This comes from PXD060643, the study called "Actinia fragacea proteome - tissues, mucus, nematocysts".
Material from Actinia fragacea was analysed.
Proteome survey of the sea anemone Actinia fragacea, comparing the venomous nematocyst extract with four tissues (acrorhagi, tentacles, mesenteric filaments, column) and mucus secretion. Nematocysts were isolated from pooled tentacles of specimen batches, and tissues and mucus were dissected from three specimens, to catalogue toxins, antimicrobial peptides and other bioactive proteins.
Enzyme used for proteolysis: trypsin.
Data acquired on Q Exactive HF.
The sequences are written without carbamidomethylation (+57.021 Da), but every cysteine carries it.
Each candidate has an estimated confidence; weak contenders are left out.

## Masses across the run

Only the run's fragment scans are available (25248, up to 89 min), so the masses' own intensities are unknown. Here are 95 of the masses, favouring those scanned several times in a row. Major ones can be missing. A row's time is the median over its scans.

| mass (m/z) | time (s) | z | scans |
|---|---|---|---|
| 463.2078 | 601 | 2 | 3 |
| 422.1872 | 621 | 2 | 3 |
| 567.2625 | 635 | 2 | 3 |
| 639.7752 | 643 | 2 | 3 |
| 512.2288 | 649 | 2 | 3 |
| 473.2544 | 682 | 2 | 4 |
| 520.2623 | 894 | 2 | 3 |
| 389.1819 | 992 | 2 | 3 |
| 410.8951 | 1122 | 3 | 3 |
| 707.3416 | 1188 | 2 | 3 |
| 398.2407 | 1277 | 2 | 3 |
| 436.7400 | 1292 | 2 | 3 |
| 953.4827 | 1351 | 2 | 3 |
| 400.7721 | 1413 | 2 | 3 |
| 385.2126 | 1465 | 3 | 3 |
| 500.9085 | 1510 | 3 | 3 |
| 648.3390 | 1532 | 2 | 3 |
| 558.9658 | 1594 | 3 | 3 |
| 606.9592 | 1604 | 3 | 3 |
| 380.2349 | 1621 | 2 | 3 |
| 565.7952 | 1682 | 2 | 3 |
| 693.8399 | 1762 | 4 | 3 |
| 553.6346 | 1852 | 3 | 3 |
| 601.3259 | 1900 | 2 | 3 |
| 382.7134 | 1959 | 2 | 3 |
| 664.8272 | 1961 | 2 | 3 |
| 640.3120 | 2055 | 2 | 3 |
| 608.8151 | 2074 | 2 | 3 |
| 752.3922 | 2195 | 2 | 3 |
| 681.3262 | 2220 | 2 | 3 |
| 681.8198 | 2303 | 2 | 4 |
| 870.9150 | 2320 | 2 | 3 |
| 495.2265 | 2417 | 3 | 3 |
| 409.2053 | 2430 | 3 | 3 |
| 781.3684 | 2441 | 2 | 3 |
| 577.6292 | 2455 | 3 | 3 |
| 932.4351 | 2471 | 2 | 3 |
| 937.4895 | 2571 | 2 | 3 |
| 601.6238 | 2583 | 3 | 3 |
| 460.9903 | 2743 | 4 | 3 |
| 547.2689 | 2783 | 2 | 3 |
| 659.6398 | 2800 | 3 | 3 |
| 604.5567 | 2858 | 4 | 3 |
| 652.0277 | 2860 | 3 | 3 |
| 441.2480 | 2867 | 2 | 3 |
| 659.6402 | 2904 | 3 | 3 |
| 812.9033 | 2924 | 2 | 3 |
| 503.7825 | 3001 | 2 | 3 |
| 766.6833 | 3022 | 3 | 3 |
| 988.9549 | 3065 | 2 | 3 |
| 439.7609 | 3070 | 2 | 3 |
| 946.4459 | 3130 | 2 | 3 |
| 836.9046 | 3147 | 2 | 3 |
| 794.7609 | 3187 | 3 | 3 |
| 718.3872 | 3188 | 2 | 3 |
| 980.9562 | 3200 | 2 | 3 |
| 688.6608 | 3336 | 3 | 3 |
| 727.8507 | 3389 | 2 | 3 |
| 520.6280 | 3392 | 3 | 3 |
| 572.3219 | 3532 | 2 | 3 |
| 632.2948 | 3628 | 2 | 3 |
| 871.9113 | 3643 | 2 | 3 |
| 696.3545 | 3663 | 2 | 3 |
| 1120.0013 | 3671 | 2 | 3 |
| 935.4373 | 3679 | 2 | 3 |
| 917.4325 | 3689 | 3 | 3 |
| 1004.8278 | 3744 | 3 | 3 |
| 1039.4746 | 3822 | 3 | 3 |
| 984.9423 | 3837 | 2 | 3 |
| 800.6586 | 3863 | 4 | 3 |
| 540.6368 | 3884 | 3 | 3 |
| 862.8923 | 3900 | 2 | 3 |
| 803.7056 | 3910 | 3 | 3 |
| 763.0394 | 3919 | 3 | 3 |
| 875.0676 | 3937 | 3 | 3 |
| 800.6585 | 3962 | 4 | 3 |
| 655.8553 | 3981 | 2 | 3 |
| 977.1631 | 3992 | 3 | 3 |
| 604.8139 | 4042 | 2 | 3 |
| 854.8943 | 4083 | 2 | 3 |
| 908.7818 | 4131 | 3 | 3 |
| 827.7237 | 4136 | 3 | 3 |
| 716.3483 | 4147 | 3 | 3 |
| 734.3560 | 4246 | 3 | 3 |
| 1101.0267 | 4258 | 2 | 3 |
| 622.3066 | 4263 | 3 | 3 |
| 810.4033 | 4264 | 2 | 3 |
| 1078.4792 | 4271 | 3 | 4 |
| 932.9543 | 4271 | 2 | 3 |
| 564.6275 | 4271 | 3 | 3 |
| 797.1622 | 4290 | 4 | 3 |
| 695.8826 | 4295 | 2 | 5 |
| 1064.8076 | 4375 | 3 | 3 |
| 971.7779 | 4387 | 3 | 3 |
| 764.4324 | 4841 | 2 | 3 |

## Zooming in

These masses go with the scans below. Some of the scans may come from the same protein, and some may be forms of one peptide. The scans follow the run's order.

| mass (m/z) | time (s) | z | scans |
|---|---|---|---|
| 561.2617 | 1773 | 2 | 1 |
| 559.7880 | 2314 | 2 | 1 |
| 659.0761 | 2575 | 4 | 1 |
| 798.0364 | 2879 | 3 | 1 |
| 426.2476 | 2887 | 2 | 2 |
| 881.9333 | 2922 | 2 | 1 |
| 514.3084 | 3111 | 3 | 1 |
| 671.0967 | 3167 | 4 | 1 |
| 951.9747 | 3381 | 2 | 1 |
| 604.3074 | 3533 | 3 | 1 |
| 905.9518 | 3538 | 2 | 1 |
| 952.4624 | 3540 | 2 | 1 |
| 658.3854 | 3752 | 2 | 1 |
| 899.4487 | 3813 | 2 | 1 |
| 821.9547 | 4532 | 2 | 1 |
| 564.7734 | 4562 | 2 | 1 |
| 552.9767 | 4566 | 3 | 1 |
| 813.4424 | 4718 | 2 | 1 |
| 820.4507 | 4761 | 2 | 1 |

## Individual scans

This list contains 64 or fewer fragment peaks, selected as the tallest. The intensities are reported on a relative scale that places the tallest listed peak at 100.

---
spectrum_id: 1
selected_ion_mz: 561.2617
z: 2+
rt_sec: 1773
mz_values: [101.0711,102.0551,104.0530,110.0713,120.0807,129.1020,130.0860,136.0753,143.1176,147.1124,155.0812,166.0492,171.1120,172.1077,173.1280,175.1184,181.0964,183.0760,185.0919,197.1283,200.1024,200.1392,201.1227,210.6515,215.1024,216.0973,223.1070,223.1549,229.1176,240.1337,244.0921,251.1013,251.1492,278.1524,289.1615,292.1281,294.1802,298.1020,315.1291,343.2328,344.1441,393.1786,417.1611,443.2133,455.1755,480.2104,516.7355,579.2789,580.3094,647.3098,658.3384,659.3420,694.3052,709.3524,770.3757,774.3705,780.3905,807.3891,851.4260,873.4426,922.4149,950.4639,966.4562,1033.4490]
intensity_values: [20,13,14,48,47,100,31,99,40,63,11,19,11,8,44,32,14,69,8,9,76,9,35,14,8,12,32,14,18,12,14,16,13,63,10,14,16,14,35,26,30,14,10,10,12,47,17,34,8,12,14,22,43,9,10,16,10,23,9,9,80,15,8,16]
Fragment annotation: y1+ +K 147.1124 | y2+ +M 278.1524 | y3+ +D 393.1786 | y4+ +S 480.2104 | y5+ +V 579.2789 | y6+ +D 694.3052 | y7+ +L 807.3891 | y8+ +D 922.4149 | b2+ +AQ 200.1024 | b3+ +D 315.1291 | y1-H2O+ 129.1020 | y1-NH3+ 130.0860 | y9-NH3+ 1033.4490 | y9-H2O++ 516.7355 | b2-NH3+ 183.0760 | b3-NH3+ 298.1020 | a2+ 172.1077 | internal DLD 344.1441 | internal DVSD 417.1611 | internal DLDV 443.2133 | Imm-Q 101.0711 | Imm-M 104.0530
Sequences that fit:
1) AQDLDVSDMK (0.99)
From: Uncharacterized protein LOC116293369 (LOC116293369, A0A6P8HJT9, Actinia tenebrosa)

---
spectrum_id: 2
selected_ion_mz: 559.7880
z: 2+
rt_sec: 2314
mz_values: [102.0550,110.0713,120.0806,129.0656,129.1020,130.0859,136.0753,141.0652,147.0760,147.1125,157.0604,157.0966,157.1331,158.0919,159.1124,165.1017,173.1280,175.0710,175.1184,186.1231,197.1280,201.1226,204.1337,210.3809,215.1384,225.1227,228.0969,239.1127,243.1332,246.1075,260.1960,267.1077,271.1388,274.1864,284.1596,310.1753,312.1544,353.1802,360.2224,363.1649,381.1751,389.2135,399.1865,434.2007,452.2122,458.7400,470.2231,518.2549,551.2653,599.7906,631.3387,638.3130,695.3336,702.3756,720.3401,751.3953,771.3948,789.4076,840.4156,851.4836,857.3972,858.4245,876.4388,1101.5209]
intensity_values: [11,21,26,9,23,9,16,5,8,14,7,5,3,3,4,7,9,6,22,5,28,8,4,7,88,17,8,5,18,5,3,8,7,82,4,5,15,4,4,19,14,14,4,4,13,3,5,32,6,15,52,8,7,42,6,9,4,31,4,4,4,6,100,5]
Fragment annotation: y1+ +R 175.1184 | y2+ +V 274.1864 | y3+ +D 389.2135 | y4+ +E 518.2549 | y5+ +L 631.3387 | y6+ +A 702.3756 | y7+ +S 789.4076 | y8+ +S 876.4388 | b2+ +EL 243.1332 | y1-NH3+ 158.0919 | y7-H2O+ 771.3948 | y8-H2O+ 858.4245 | b2-H2O+ 225.1227 | b3-H2O+ 312.1544 | b4-H2O+ 399.1865 | b5-H2O+ 470.2231 | a1+ 102.0550 | a2+ 215.1384 | internal SS-CO 147.0760 | internal SS-H2O 157.0604 | internal LS-CO 173.1280 | internal SS 175.0710 | internal LS 201.1226 | internal SSA-H2O 228.0969 | internal SSA 246.1075
Sequences that fit:
1) ELSSALEDVR (0.99)
From: Uncharacterized protein LOC116293369 (LOC116293369, A0A6P8HJT9, Actinia tenebrosa)

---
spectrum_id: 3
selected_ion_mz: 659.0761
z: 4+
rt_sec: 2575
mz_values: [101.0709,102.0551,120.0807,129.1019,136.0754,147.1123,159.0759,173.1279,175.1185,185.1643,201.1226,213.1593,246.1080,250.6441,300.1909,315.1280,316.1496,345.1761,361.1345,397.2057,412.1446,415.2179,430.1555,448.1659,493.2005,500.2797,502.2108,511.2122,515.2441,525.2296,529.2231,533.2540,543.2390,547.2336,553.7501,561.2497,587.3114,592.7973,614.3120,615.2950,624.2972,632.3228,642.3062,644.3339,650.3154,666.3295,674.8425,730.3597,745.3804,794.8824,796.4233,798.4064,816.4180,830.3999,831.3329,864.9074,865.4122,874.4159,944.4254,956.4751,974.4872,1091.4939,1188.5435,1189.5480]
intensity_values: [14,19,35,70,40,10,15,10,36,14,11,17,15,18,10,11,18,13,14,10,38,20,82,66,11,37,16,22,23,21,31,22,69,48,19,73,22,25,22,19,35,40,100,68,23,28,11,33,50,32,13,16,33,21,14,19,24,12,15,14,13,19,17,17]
Fragment annotation: y1+ +R 175.1185 | y4+ +PID 500.2797 | y4++ 250.6441 | y5+ +S 587.3114 | y6+ +G 644.3339 | y7+ +T 745.3804 | y8+ +A 816.4180 | y10+ +SA 974.4872 | b10++ 592.7973 | b11++ +F 666.3295 | b12++ +Q 730.3597 | b13++ +E 794.8824 | b14++ +A 830.3999 | y8-H2O+ 798.4064 | y10-H2O+ 956.4751 | b15-H2O++ 864.9074 | internal TGS 246.1080 | Imm-Q 101.0709 | Imm-E 102.0551 | Imm-F 120.0807 | b15-H2O++ isotope 865.4122
Sequences that fit:
1) IKND(me)DDREIAFQEASAATGSPIDR (0.20)
2) IKNDD(me)DREIAFQEASAATGSPIDR (0.20)
3) IKNDDD(me)REIAFQEASAATGSPIDR (0.20)
4) IKNDDDRE(me)IAFQEASAATGSPIDR (0.10)
5) none of these (0.30)
The fragments leave the site open.
From: Uncharacterized protein LOC116293369 (LOC116293369, A0A6P8HJT9, Actinia tenebrosa), if the peptide is right

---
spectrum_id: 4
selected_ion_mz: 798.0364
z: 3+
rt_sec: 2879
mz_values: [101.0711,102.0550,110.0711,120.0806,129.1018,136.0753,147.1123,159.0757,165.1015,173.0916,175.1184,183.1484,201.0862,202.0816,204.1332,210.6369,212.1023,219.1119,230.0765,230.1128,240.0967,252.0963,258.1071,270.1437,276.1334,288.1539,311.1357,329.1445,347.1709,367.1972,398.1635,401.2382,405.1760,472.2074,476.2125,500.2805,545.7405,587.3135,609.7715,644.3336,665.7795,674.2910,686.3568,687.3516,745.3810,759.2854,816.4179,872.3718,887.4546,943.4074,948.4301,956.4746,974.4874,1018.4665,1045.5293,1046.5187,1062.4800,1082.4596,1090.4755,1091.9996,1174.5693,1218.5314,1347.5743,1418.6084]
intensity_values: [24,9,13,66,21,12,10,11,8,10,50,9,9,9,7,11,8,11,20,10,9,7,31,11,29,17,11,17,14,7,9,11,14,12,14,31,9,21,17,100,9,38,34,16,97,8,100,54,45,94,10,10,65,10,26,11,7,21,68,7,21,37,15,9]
Fragment annotation: none made
Sequences that fit: no reliable match

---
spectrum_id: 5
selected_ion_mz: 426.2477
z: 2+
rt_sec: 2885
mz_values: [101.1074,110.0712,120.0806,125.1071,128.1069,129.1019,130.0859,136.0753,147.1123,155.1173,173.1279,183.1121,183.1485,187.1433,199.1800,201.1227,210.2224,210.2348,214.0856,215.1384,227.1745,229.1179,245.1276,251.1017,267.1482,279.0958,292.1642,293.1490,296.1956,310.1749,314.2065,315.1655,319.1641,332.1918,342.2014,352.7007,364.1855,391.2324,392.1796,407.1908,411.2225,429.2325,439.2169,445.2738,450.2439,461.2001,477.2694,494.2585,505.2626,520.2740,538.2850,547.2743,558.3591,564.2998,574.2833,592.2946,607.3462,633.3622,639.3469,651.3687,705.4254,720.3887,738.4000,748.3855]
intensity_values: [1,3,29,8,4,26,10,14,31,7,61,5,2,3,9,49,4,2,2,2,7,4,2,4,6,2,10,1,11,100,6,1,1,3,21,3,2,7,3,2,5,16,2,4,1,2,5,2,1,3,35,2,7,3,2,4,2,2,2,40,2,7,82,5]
Fragment annotation: y1+ +K 147.1123 | y2+ +Y 310.1749 | y4+ +LD 538.2850 | y5+ +L 651.3687 | y6+ +S 738.4000 | b2+ +LS 201.1227 | b3+ +L 314.2065 | y1-H2O+ 129.1019 | y1-NH3+ 130.0859 | y2-H2O+ 292.1642 | y2-NH3+ 293.1490 | y3-H2O+ 407.1908 | y4-H2O+ 520.2740 | y5-H2O+ 633.3622 | y6-H2O+ 720.3887 | b2-H2O+ 183.1121 | b3-H2O+ 296.1956 | a2+ 173.1279 | internal LL-CO 199.1800 | internal LL 227.1745 | internal LD 229.1179 | internal DY-CO 251.1017 | internal DY 279.0958 | internal LLD 342.2014 | internal LDY 392.1796 | internal SLLD 429.2325 | internal LLDY 505.2626 | Imm-K 101.1074 | Imm-Y 136.0753
Sequences that fit:
1) LSLLDYK (0.75)
2) none of these (0.25)
From: Metalloendopeptidase (LOC116298855, A0A6P8IC92, Actinia tenebrosa), if the peptide is right

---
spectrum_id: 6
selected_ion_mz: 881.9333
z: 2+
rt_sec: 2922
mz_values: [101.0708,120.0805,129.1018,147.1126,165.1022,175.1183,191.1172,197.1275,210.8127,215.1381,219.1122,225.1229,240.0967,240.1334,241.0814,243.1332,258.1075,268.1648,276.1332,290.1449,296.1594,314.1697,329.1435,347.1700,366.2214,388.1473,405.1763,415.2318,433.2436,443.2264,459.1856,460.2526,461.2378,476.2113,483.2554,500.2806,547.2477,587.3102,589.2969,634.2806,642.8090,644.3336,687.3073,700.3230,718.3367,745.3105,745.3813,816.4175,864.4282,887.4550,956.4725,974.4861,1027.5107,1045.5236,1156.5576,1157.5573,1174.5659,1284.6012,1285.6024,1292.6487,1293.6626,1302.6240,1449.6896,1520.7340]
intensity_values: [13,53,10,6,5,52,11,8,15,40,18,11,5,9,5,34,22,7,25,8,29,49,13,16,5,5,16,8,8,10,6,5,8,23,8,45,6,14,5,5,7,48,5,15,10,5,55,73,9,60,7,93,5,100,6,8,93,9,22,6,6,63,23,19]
Fragment annotation: y1+ +R 175.1183 | y2+ +D 290.1449 | y4+ +PI 500.2806 | y5+ +S 587.3102 | y6+ +G 644.3336 | y7+ +T 745.3813 | y8+ +A 816.4175 | y9+ +A 887.4550 | y10+ +S 974.4861 | y11+ +A 1045.5236 | y12+ +E 1174.5659 | y13+ +Q 1302.6240 | y14+ +F 1449.6896 | y15+ +A 1520.7340 | b2+ +EI 243.1332 | b3+ +A 314.1697 | b4+ +F 461.2378 | b5+ +Q 589.2969 | b6+ +E 718.3367 | y4-NH3+ 483.2554 | y10-H2O+ 956.4725 | y11-H2O+ 1027.5107 | y12-H2O+ 1156.5576 | y13-NH3+ 1285.6024 | y13-H2O++ 642.8090 | b2-H2O+ 225.1229 | b3-H2O+ 296.1594 | b4-H2O+ 443.2264 | b6-H2O+ 700.3230 | a2+ 215.1381 | a4+ 433.2436 | internal AF-CO 191.1172 | internal AF 219.1122 | internal QE-H2O 240.0967 | internal QE 258.1075 | internal FQ 276.1332 | internal QEA 329.1435 | internal AFQ 347.1700 | internal FQE 405.1763 | internal IAFQ 460.2526 | internal AFQE 476.2113 | Imm-Q 101.0708 | Imm-F 120.0805
Sequences that fit:
1) EIAFQEASAATGSPIDR (0.99)
From: Uncharacterized protein LOC116293369 (LOC116293369, A0A6P8HJT9, Actinia tenebrosa)

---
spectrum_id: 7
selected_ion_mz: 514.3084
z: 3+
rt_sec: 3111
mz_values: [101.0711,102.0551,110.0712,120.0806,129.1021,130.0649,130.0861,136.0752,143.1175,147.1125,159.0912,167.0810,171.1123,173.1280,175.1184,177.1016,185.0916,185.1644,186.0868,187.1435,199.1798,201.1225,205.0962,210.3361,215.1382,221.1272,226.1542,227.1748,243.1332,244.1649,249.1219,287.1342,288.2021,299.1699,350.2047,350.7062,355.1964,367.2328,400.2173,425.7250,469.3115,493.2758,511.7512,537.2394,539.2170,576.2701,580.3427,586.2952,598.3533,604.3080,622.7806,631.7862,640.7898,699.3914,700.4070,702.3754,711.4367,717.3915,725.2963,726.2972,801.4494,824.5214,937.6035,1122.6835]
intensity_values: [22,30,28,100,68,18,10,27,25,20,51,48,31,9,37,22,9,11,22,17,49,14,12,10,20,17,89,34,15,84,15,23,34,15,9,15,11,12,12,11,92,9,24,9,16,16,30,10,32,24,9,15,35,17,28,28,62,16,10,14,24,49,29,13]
Fragment annotation: y1+ +K 147.1125 | y2+ +P 244.1649 | y4+ +PK 469.3115 | y5+ +E 598.3533 | y6+ +I 711.4367 | y7+ +L 824.5214 | y8+ +L 937.6035 | y10+ +GQ 1122.6835 | b2+ +IG 171.1123 | b6+ 604.3080 | b7+ +L 717.3915 | y1-H2O+ 129.1021 | y1-NH3+ 130.0861 | y2-H2O+ 226.1542 | y5-H2O+ 580.3427 | b6-H2O+ 586.2952 | a2+ 143.1175 | internal TGQ 287.1342 | internal GQL 299.1699 | internal EPK 355.1964 | internal TGQL 400.2173 | Imm-Q 101.0711 | Imm-E 102.0551 | Imm-F 120.0806
Sequences that fit:
1) IGFTGQLLIEPKPK (0.99)
From: Xylose isomerase (LOC116290900, A0A6P8HMK7, Actinia tenebrosa)

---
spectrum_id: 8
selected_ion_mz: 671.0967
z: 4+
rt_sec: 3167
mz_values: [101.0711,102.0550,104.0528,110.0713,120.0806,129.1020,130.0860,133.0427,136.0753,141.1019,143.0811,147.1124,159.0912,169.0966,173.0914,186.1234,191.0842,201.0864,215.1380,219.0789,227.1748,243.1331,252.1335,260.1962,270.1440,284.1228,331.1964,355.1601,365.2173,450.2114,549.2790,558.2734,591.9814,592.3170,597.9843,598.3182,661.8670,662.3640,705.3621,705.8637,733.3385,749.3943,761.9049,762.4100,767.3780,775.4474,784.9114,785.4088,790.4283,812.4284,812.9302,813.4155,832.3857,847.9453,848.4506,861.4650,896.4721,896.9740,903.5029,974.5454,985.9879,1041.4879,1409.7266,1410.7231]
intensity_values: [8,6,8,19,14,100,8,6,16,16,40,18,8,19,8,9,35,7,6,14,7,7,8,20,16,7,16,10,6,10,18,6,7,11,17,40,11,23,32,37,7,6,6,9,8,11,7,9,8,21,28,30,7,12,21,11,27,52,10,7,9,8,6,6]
Fragment annotation: y4+ 450.2114 | y5+ +V 549.2790 | y6+ +I 662.3640 | y7+ +I 775.4474 | y8+ +Q 903.5029 | y9+ +A 974.5454 | y13++ 749.3943 | y14++ +A 784.9114 | y17++ +CEL 985.9879 | y22+++ 813.4155 | y16-H2O++ 896.9740 | internal PGE 284.1228 | internal PGEA 355.1601 | Imm-Q 101.0711 | Imm-E 102.0550 | Imm-M 104.0528 | Imm-H 110.0713 | Imm-C(cam) 133.0427 | y14++ isotope 785.4088
Sequences that fit:
1) GGKPGEAICELAKEEHAQIIVMGSR via the M+1 peak (0.90)
From: Uncharacterized protein LOC116306811 (LOC116306811, A0A6P8J433, Actinia tenebrosa)

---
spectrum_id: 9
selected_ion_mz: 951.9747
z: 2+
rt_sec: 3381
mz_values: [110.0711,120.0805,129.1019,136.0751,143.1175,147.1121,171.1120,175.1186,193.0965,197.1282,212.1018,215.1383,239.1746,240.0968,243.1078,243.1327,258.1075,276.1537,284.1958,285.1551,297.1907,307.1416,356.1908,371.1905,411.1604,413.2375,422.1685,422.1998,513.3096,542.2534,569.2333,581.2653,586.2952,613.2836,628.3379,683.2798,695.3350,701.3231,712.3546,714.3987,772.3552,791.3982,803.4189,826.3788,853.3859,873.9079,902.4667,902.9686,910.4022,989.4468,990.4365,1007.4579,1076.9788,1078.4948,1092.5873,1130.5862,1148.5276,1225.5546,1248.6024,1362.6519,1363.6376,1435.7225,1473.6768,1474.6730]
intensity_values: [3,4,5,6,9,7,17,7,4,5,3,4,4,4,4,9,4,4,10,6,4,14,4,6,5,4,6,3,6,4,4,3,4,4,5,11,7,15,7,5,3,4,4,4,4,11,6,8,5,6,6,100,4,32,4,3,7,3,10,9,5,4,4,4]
Fragment annotation: y1+ +K 147.1121 | y2+ +C 307.1416 | y3+ +D 422.1685 | y4+ +F 569.2333 | y5+ +N 683.2798 | y7+ +GL 853.3859 | y8+ +G 910.4022 | y9+ +P 1007.4579 | y10+ +A 1078.4948 | y12+ +GL 1248.6024 | y13+ +N 1362.6519 | b2+ +AV 171.1120 | b3+ +I 284.1958 | b4+ +E 413.2375 | b7+ +QNG 712.3546 | y1-H2O+ 129.1019 | y9-H2O+ 989.4468 | y9-NH3+ 990.4365 | y14-NH3+ 1473.6768 | b7-NH3+ 695.3350 | a2+ 143.1175 | internal PGG 212.1018 | internal IE-CO 215.1383 | internal EQ-H2O 240.0968 | internal QN 243.1078 | internal IE 243.1327 | internal EQ 258.1075 | internal NGL 285.1551 | internal NGLA 356.1908 | internal IEQ 371.1905 | internal PGGLNF 586.2952 | Imm-F 120.0805 | y14-NH3+ isotope 1474.6730
Sequences that fit:
1) AVIEQNGLAPGGLNFDCK (0.99)
From: Xylose isomerase (LOC116290900, A0A6P8HMK7, Actinia tenebrosa)

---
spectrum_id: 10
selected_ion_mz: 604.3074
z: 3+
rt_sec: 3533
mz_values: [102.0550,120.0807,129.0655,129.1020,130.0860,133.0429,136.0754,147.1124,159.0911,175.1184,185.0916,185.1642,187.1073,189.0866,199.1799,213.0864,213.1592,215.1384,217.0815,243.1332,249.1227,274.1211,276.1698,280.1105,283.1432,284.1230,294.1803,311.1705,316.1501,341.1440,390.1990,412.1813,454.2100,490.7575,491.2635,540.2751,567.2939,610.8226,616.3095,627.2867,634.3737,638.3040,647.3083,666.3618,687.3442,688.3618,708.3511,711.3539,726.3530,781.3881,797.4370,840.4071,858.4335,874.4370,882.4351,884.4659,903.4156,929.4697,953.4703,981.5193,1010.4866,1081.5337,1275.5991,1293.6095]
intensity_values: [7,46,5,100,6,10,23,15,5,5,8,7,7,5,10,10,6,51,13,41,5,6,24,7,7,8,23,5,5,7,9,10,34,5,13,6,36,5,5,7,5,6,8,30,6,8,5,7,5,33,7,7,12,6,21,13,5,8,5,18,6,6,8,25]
Fragment annotation: y1+ +K 147.1124 | y2+ +F 294.1803 | y3+ +C 454.2100 | y4+ +L 567.2939 | y5+ +V 666.3618 | y6+ +D 781.3881 | y7+ +T 882.4351 | y8+ +A 953.4703 | y9+ +G 1010.4866 | y10+ +A 1081.5337 | y12+ +PD 1293.6095 | y12++ 647.3083 | y13++ +K 711.3539 | b2+ +IE 243.1332 | b3+ +F 390.1990 | b8+ 858.4335 | b9+ +A 929.4697 | y1-H2O+ 129.1020 | y1-NH3+ 130.0860 | y2-H2O+ 276.1698 | y12-H2O+ 1275.5991 | y12-H2O++ 638.3040 | y15-H2O++ 840.4071 | a2+ 215.1384 | internal AG 129.0655 | internal PD-CO 185.0916 | internal VL-CO 185.1642 | internal TD-CO 189.0866 | internal PD 213.0864 | internal VL 213.1592 | internal TD 217.0815 | internal LC 274.1211 | internal PDA 284.1230 | internal TDV 316.1501 | internal PDAG 341.1440 | internal PDAGA 412.1813 | Imm-E 102.0550 | Imm-F 120.0807 | Imm-C(cam) 133.0429
Sequences that fit:
1) IEFKPDAGATDVLCFK (0.99)
From: Xylose isomerase (LOC116290900, A0A6P8HMK7, Actinia tenebrosa)

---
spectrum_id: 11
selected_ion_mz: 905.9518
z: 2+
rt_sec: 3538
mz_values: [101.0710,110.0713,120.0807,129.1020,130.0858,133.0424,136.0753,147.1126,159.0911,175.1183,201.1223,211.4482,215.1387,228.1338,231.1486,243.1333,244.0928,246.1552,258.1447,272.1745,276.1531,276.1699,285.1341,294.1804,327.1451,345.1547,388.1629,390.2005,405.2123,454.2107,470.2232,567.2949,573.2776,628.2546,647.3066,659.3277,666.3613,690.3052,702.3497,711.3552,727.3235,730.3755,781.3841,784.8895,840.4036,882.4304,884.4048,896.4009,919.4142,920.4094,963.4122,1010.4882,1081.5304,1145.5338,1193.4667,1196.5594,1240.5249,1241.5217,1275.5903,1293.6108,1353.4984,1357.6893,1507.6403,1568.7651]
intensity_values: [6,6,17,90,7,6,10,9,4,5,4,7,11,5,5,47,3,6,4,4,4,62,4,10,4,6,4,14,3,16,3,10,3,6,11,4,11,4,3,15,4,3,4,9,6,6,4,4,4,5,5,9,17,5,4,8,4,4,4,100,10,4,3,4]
The same neutral mass as scan 10, in a different charge state and at about the same time. The peaks in common include that scan's y5+, y6+, y7+, y9+, y10+, y12+, y12++ and y13++.
Fragment annotation: y1+ +K 147.1126 | y2+ +F 294.1804 | y3+ +C 454.2107 | y4+ +L 567.2949 | y5+ +V 666.3613 | y6+ +D 781.3841 | y7+ +T 882.4304 | y9+ +GA 1010.4882 | y10+ +A 1081.5304 | y11+ +D 1196.5594 | y12+ +P 1293.6108 | y12++ 647.3066 | y13++ +K 711.3552 | y14+ +F 1568.7651 | y14++ 784.8895 | b2+ +IE 243.1333 | b3+ +F 390.2005 | b6+ +KPD 730.3755 | b11+ 1145.5338 | b11++ 573.2776 | b13+ +VL 1357.6893 | y1-H2O+ 129.1020 | y1-NH3+ 130.0858 | y2-H2O+ 276.1699 | y12-H2O+ 1275.5903 | y13-H2O++ 702.3497 | y15-H2O++ 840.4036 | a2+ 215.1387 | internal DAG 244.0928 | internal EFK 405.2123 | Imm-F 120.0807 | Imm-C(cam) 133.0424
Sequences that fit:
1) IEFKPDAGATDVLCFK (0.99)
From: Xylose isomerase (LOC116290900, A0A6P8HMK7, Actinia tenebrosa)

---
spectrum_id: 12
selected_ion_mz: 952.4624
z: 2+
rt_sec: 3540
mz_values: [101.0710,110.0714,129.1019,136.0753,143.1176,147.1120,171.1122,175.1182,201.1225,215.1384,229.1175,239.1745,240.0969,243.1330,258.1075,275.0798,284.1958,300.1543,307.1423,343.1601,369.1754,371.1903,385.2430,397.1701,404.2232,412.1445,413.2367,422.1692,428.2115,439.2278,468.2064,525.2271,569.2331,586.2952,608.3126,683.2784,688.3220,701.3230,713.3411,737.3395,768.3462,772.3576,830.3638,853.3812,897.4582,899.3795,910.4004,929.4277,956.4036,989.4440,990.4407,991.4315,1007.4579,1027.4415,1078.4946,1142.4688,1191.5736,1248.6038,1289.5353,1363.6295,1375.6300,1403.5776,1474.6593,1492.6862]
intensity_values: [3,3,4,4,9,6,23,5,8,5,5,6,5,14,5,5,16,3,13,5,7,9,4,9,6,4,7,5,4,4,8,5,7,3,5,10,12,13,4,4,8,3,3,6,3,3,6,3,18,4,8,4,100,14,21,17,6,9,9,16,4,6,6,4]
Against scan 9, the neutral mass is about 0.98 Da heavier. The peaks in common include scan 9's y3+, y4+, y5+, y7+, y8+, y9+, y10+ and y12+. Shifted by that mass: that scan's b7+ to 713.3411, y13+ to 1363.6295.
Fragment annotation: y1+ +K 147.1120 | y2+ +C 307.1423 | y3+ +D 422.1692 | y4+ +F 569.2331 | y5+ +N 683.2784 | y7+ +GL 853.3812 | y8+ +G 910.4004 | y9+ +P 1007.4579 | y10+ +A 1078.4946 | y11+ +L 1191.5736 | y12+ +G 1248.6038 | y13+ +N(deam) 1363.6295 | b2+ +AV 171.1122 | b3+ +I 284.1958 | b4+ +E 413.2367 | b7+ +QN(deam)G 713.3411 | b9+ +LA 897.4582 | y1-H2O+ 129.1019 | y9-H2O+ 989.4440 | y9-NH3+ 990.4407 | y14-NH3+ 1474.6593 | y14-H2O++ 737.3395 | a2+ 143.1176 | a4+ 385.2430 | internal IE-CO 215.1384 | internal EQ-H2O 240.0969 | internal IE 243.1330 | internal EQ 258.1075 | internal IEQ 371.1903 | internal PGGLN 439.2278 | internal PGGLNF 586.2952 | Imm-Q 101.0710
Sequences that fit:
1) AVIEQN(deam)GLAPGGLNFDCK (0.99)
From: Xylose isomerase (LOC116290900, A0A6P8HMK7, Actinia tenebrosa)

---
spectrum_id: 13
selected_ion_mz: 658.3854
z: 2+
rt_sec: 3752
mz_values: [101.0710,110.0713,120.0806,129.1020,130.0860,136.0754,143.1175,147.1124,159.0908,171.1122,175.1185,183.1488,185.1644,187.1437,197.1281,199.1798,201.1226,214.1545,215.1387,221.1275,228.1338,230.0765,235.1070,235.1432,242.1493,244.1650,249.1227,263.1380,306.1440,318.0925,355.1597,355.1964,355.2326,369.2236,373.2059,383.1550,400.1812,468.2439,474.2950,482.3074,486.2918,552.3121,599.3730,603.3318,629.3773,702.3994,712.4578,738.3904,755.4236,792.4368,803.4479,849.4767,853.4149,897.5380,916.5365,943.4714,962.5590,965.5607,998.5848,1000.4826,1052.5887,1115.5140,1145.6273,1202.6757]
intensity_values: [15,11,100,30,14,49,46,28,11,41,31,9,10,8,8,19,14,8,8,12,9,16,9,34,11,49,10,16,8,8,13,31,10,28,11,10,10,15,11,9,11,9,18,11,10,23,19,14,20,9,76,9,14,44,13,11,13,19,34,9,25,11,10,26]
Relative to scan 7, this peptide measures about 225.15 Da lighter. Recurring here: scan 7's b2+, y1+ and y2+. Shifted by that mass: scan 7's y5+ to 373.2059 (y3+ here), y6+ to 486.2918 (y4+ here), y7+ to 599.3730 (y5+ here), y8+ to 712.4578 (y6+ here), y10+ to 897.5380 (y8+ here).
Fragment annotation: y1+ +K 147.1124 | y2+ +P 244.1650 | y3+ +E 373.2059 | y4+ +I 486.2918 | y5+ +L 599.3730 | y6+ +L 712.4578 | y8+ +GQ 897.5380 | y9+ +T 998.5848 | y11+ +GF 1202.6757 | b2+ +IG 171.1122 | y1-H2O+ 129.1020 | y1-NH3+ 130.0860 | y3-H2O+ 355.1964 | a2+ 143.1175 | internal GFT 306.1440 | internal QLL 355.2326 | Imm-Q 101.0710 | Imm-F 120.0806
Sequences that fit:
1) IGFTGQLLIEPK (0.99)
From: Xylose isomerase (LOC116290900, A0A6P8HMK7, Actinia tenebrosa)

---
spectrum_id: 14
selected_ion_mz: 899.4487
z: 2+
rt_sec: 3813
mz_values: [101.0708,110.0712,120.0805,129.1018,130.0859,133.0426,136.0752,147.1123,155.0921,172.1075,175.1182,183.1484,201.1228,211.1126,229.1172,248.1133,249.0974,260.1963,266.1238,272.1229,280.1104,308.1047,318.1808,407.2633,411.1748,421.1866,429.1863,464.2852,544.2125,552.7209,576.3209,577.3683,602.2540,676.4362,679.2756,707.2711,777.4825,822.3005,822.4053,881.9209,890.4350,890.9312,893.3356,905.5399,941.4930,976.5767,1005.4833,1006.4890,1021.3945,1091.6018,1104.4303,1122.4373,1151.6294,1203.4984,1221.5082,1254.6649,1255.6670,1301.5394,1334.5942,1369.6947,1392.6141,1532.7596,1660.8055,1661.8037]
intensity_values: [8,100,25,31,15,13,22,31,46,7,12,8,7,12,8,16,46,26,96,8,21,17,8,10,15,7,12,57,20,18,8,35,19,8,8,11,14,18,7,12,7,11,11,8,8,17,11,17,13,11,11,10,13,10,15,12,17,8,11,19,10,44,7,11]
Fragment annotation: y1+ +K 147.1123 | y2+ +L 260.1963 | y3+ +F 407.2633 | y4+ +G 464.2852 | y5+ +I 577.3683 | y6+ +V 676.4362 | y7+ +T 777.4825 | y8+ +Q 905.5399 | y9+ +A 976.5767 | y10+ +D 1091.6018 | y11+ +Y 1254.6649 | y12+ +D 1369.6947 | y13+ +Y 1532.7596 | y14+ +Q 1660.8055 | b2+ +HQ 266.1238 | b3+ +Y 429.1863 | b4+ +D 544.2125 | b5+ +Y 707.2711 | b6+ +D 822.3005 | b7+ +A 893.3356 | b8+ +Q 1021.3945 | b9+ +T 1122.4373 | b10+ +V 1221.5082 | b11+ +I 1334.5942 | y1-H2O+ 129.1018 | y1-NH3+ 130.0859 | y14-NH3++ 822.4053 | b2-H2O+ 248.1133 | b2-NH3+ 249.0974 | b3-H2O+ 411.1748 | b9-H2O+ 1104.4303 | b9-H2O++ 552.7209 | b10-H2O+ 1203.4984 | b10-H2O++ 602.2540 | a5+ 679.2756 | p-H2O++ 890.4350 | p-NH3++ 890.9312 | internal TV 201.1228 | internal IGF 318.1808 | Imm-Q 101.0708 | Imm-H 110.0712 | Imm-F 120.0805 | Imm-Y 136.0752 | y11+ isotope 1255.6670 | y14+ isotope 1661.8037
Sequences that fit:
1) HQYDYDAQTVIGFLK (0.99)
From: Xylose isomerase (LOC116290900, A0A6P8HMK7, Actinia tenebrosa)

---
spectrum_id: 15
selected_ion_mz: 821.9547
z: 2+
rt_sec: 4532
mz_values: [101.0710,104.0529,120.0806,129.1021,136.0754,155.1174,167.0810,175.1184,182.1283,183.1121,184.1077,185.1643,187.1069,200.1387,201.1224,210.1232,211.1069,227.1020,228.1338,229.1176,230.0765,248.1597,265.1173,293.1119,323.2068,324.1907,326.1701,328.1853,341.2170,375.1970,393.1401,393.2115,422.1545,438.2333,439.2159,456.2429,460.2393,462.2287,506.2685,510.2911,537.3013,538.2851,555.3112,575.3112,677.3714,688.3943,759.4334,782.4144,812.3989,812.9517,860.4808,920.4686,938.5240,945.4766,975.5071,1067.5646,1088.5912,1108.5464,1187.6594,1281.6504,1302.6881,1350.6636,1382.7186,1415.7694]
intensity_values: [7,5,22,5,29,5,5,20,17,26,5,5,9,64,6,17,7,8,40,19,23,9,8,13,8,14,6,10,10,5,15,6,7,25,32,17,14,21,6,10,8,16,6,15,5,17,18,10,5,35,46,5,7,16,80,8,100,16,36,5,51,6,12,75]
Fragment annotation: y1+ +R 175.1184 | y3+ +AE 375.1970 | y4+ +S 462.2287 | y5+ +L 575.3112 | y6+ +L 688.3943 | y7+ +A 759.4334 | y8+ +T 860.4808 | y9+ +D 975.5071 | y10+ +L 1088.5912 | y11+ +V 1187.6594 | y12+ +D 1302.6881 | y13+ +L 1415.7694 | b2+ +QV 228.1338 | b3+ +L 341.2170 | b4+ +D 456.2429 | b5+ +V 555.3112 | b2-H2O+ 210.1232 | b2-NH3+ 211.1069 | b3-H2O+ 323.2068 | b3-NH3+ 324.1907 | b4-H2O+ 438.2333 | b4-NH3+ 439.2159 | b5-H2O+ 537.3013 | b5-NH3+ 538.2851 | a1+ 101.0710 | a2+ 200.1387 | p-H2O++ 812.9517 | internal LS-H2O 183.1121 | internal LS 201.1224 | internal LD 229.1176 | internal VLD 328.1853
Sequences that fit:
1) QVLDVLDTALLSAER (0.99)
From: Uncharacterized protein LOC116293369 (LOC116293369, A0A6P8HJT9, Actinia tenebrosa)

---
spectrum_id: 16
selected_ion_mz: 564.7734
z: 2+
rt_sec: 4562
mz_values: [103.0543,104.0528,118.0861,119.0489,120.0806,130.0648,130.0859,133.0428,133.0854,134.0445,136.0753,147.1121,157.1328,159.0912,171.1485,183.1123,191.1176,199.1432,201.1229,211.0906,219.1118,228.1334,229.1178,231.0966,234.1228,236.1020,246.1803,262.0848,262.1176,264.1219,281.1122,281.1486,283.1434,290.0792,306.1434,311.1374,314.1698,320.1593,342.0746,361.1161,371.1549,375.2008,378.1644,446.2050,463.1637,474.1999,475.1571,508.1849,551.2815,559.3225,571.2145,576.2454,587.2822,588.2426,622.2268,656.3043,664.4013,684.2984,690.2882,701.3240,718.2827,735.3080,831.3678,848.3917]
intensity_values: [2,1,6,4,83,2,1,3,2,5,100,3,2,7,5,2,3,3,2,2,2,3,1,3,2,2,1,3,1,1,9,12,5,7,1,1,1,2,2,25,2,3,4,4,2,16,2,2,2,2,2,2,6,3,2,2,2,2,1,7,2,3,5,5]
Fragment annotation: y1+ +V 118.0861 | y2+ +Y 281.1486 | b2+ +CE 290.0792 | b3+ +A 361.1161 | b4+ +I 474.1999 | b5+ +L 587.2822 | b6+ +N 701.3240 | b7+ +F 848.3917 | b6-NH3+ 684.2984 | b7-NH3+ 831.3678 | a1+ 133.0428 | a2+ 262.0848 | a4+ 446.2050 | internal LN 228.1334 | internal NF-CO 234.1228 | internal NF 262.1176 | internal FY-CO 283.1434 | internal FY 311.1374 | internal EAI 314.1698 | internal LNF 375.2008 | Imm-F 120.0806 | Imm-Y 136.0753
Sequences that fit:
1) CEAILNFYV (0.99)
From: Xylose isomerase (LOC116290900, A0A6P8HMK7, Actinia tenebrosa)

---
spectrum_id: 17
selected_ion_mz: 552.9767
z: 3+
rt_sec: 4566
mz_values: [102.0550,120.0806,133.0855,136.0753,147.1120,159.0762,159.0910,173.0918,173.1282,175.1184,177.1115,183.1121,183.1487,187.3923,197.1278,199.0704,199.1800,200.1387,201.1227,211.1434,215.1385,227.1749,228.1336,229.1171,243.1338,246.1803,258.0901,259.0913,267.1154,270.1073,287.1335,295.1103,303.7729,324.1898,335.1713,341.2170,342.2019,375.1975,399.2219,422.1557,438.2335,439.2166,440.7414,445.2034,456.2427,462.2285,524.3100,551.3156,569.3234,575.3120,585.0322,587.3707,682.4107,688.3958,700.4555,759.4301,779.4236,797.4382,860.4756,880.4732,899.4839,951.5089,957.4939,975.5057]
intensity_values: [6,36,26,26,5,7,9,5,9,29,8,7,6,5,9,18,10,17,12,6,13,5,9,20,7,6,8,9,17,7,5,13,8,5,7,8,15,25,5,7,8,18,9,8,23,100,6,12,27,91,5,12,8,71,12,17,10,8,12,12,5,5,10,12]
Fragment annotation: y1+ +R 175.1184 | y3+ +AE 375.1975 | y4+ +S 462.2285 | y5+ +L 575.3120 | y6+ +L 688.3958 | y7+ +A 759.4301 | y8+ +T 860.4756 | y9+ +D 975.5057 | b2+ +QV 228.1336 | b3+ +L 341.2170 | b4+ +D 456.2427 | b5+ +I 569.3234 | b6+ +L 682.4107 | b7+ +D 797.4382 | y2-NH3+ 287.1335 | y4-NH3+ 445.2034 | y9-H2O+ 957.4939 | b3-NH3+ 324.1898 | b4-H2O+ 438.2335 | b4-NH3+ 439.2166 | b5-H2O+ 551.3156 | b7-H2O+ 779.4236 | b8-H2O+ 880.4732 | b9-H2O+ 951.5089 | a2+ 200.1387 | internal SA 159.0762 | internal TA 173.0918 | internal LS-CO 173.1282 | internal LS-H2O 183.1121 | internal IL-CO 199.1800 | internal LS 201.1227 | internal IL 227.1749 | internal LD 229.1171 | internal LDI 342.2019 | Imm-E 102.0550
Sequences that fit:
1) QVLDILDTALLSAER (0.99)
From: a variant or close relative of Uncharacterized protein LOC116293369 (LOC116293369, A0A6P8HJT9, Actinia tenebrosa)

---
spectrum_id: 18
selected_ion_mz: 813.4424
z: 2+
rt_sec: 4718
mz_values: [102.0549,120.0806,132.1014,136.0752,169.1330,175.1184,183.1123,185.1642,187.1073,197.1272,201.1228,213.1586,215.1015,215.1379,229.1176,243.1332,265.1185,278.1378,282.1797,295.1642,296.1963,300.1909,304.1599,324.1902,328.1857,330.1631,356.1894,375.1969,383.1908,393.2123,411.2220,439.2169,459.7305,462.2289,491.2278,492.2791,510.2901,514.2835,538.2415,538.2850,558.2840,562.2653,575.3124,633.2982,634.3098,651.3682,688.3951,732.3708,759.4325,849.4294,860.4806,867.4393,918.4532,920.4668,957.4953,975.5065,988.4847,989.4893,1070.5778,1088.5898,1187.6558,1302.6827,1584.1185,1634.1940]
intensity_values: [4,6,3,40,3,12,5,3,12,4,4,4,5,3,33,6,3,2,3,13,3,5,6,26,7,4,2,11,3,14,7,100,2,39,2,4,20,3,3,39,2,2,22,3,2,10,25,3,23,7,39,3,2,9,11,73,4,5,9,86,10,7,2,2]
Relative to scan 15, this peptide measures about 17.02 Da lighter. Recurring here: that scan's y5+, y6+, y7+, y8+, y9+, y10+, y11+ and y12+. Moved by the same mass: scan 15's b3+ to 324.1902, b4+ to 439.2169, b5+ to 538.2850.
Fragment annotation: y1+ +R 175.1184 | y2+ +E 304.1599 | y3+ +A 375.1969 | y4+ +S 462.2289 | y5+ +L 575.3124 | y6+ +L 688.3951 | y7+ +A 759.4325 | y8+ +T 860.4806 | y9+ +D 975.5065 | y10+ +L 1088.5898 | y11+ +V 1187.6558 | y12+ +D 1302.6827 | b3+ +(pyro)-QVL 324.1902 | b4+ +D 439.2169 | b5+ +V 538.2850 | b6+ +L 651.3682 | b8+ +DT 867.4393 | y5-NH3+ 558.2840 | y9-H2O+ 957.4953 | y10-H2O+ 1070.5778 | b8-H2O+ 849.4294 | b9-H2O+ 920.4668 | a2+ 183.1123 | a3+ 296.1963 | a4+ 411.2220 | a5+ 510.2901 | internal VL-CO 185.1642 | internal DV-CO 187.1073 | internal LS 201.1228 | internal VL 213.1586 | internal DV 215.1015 | internal LD 229.1176 | internal VLD 328.1857 | internal LDT 330.1631 | Imm-E 102.0549
Sequences that fit:
1) (pyro)-QVLDVLDTALLSAER (0.99)
From: Uncharacterized protein LOC116293369 (LOC116293369, A0A6P8HJT9, Actinia tenebrosa)

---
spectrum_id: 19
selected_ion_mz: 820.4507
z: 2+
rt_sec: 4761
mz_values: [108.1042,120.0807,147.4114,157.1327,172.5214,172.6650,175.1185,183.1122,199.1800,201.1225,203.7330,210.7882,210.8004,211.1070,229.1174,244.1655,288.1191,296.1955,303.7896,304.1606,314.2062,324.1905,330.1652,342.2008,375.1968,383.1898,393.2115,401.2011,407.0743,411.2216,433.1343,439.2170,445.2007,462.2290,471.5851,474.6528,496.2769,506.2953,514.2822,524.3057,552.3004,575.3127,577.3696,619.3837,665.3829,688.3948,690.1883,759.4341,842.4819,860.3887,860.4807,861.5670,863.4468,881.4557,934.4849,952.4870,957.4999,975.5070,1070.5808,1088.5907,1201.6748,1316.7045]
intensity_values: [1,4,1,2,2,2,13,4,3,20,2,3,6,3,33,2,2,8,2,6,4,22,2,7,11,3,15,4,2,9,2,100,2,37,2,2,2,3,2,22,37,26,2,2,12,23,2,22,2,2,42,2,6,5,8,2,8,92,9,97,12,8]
Compared with scan 17, this peptide measures about 17.02 Da lighter. The peaks in common include scan 17's y1+, y3+, y4+, y5+, y6+, y7+, y8+ and y9+. Moved by the same mass: that scan's b2+ to 211.1070, b3+ to 324.1905, b4+ to 439.2170, b5+ to 552.3004, b6+ to 665.3829.
Fragment annotation: y1+ +R 175.1185 | y2+ +E 304.1606 | y3+ +A 375.1968 | y4+ +S 462.2290 | y5+ +L 575.3127 | y6+ +L 688.3948 | y7+ +A 759.4341 | y8+ +T 860.4807 | y9+ +D 975.5070 | y10+ +L 1088.5907 | y11+ +I 1201.6748 | y12+ +D 1316.7045 | b2+ +(pyro)-QV 211.1070 | b3+ +L 324.1905 | b4+ +D 439.2170 | b5+ +I 552.3004 | b6+ +L 665.3829 | b8+ +DT 881.4557 | b9+ +A 952.4870 | y4-NH3+ 445.2007 | y9-H2O+ 957.4999 | y10-H2O+ 1070.5808 | b8-H2O+ 863.4468 | b9-H2O+ 934.4849 | a2+ 183.1122 | a3+ 296.1955 | a4+ 411.2216 | a5+ 524.3057 | internal LS 201.1225 | internal LD 229.1174 | internal DTA 288.1191 | internal LLS 314.2062 | internal LDT 330.1652 | internal LDI 342.2008 | internal LDTA 401.2011
Sequences that fit:
1) (pyro)-QVLDILDTALLSAER (0.99)
From: a variant or close relative of Uncharacterized protein LOC116293369 (LOC116293369, A0A6P8HJT9, Actinia tenebrosa)

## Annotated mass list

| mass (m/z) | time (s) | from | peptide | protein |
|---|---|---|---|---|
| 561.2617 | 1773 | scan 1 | AQDLDVSDMK | Uncharacterized protein LOC116293369 (A0A6P8HJT9) |
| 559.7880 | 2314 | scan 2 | ELSSALEDVR | Uncharacterized protein LOC116293369 (A0A6P8HJT9) |
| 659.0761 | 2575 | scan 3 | IKND(me)DDREIAFQEASAATGSPIDR (only a guess) | Uncharacterized protein LOC116293369 (A0A6P8HJT9), if the peptide is right |
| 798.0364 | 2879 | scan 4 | not assigned | - |
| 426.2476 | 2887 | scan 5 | LSLLDYK (uncertain) | Metalloendopeptidase (A0A6P8IC92), if the peptide is right |
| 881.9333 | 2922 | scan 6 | EIAFQEASAATGSPIDR | Uncharacterized protein LOC116293369 (A0A6P8HJT9) |
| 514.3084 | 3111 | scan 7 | IGFTGQLLIEPKPK | Xylose isomerase (A0A6P8HMK7) |
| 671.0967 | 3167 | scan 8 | GGKPGEAICELAKEEHAQIIVMGSR via the M+1 peak | Uncharacterized protein LOC116306811 (A0A6P8J433) |
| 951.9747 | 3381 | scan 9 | AVIEQNGLAPGGLNFDCK | Xylose isomerase (A0A6P8HMK7) |
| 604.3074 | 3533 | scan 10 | IEFKPDAGATDVLCFK | Xylose isomerase (A0A6P8HMK7) |
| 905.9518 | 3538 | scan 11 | IEFKPDAGATDVLCFK | Xylose isomerase (A0A6P8HMK7) |
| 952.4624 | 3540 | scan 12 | AVIEQN(deam)GLAPGGLNFDCK | Xylose isomerase (A0A6P8HMK7) |
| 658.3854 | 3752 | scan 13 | IGFTGQLLIEPK | Xylose isomerase (A0A6P8HMK7) |
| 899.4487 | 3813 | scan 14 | HQYDYDAQTVIGFLK | Xylose isomerase (A0A6P8HMK7) |
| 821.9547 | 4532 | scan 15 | QVLDVLDTALLSAER | Uncharacterized protein LOC116293369 (A0A6P8HJT9) |
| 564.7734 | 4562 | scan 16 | CEAILNFYV | Xylose isomerase (A0A6P8HMK7) |
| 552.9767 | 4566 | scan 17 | QVLDILDTALLSAER | a variant or close relative of Uncharacterized protein LOC116293369 (A0A6P8HJT9) |
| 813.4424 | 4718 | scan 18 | (pyro)-QVLDVLDTALLSAER | Uncharacterized protein LOC116293369 (A0A6P8HJT9) |
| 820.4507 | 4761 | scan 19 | (pyro)-QVLDILDTALLSAER | a variant or close relative of Uncharacterized protein LOC116293369 (A0A6P8HJT9) |

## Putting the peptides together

- Scans 1, 2, 6, 15, 17, 18 and 19: 5 peptides of Uncharacterized protein LOC116293369 (LOC116293369, A0A6P8HJT9, Actinia tenebrosa) or of its close relatives. Scan 3 may belong here too.
- Scans 7, 9, 10, 11, 12, 13, 14 and 16: 6 peptides of Xylose isomerase (LOC116290900, A0A6P8HMK7, Actinia tenebrosa). These scans cover residues 30-45, 243-256, 261-275, 344-361 and 448-456 of its 456 residues.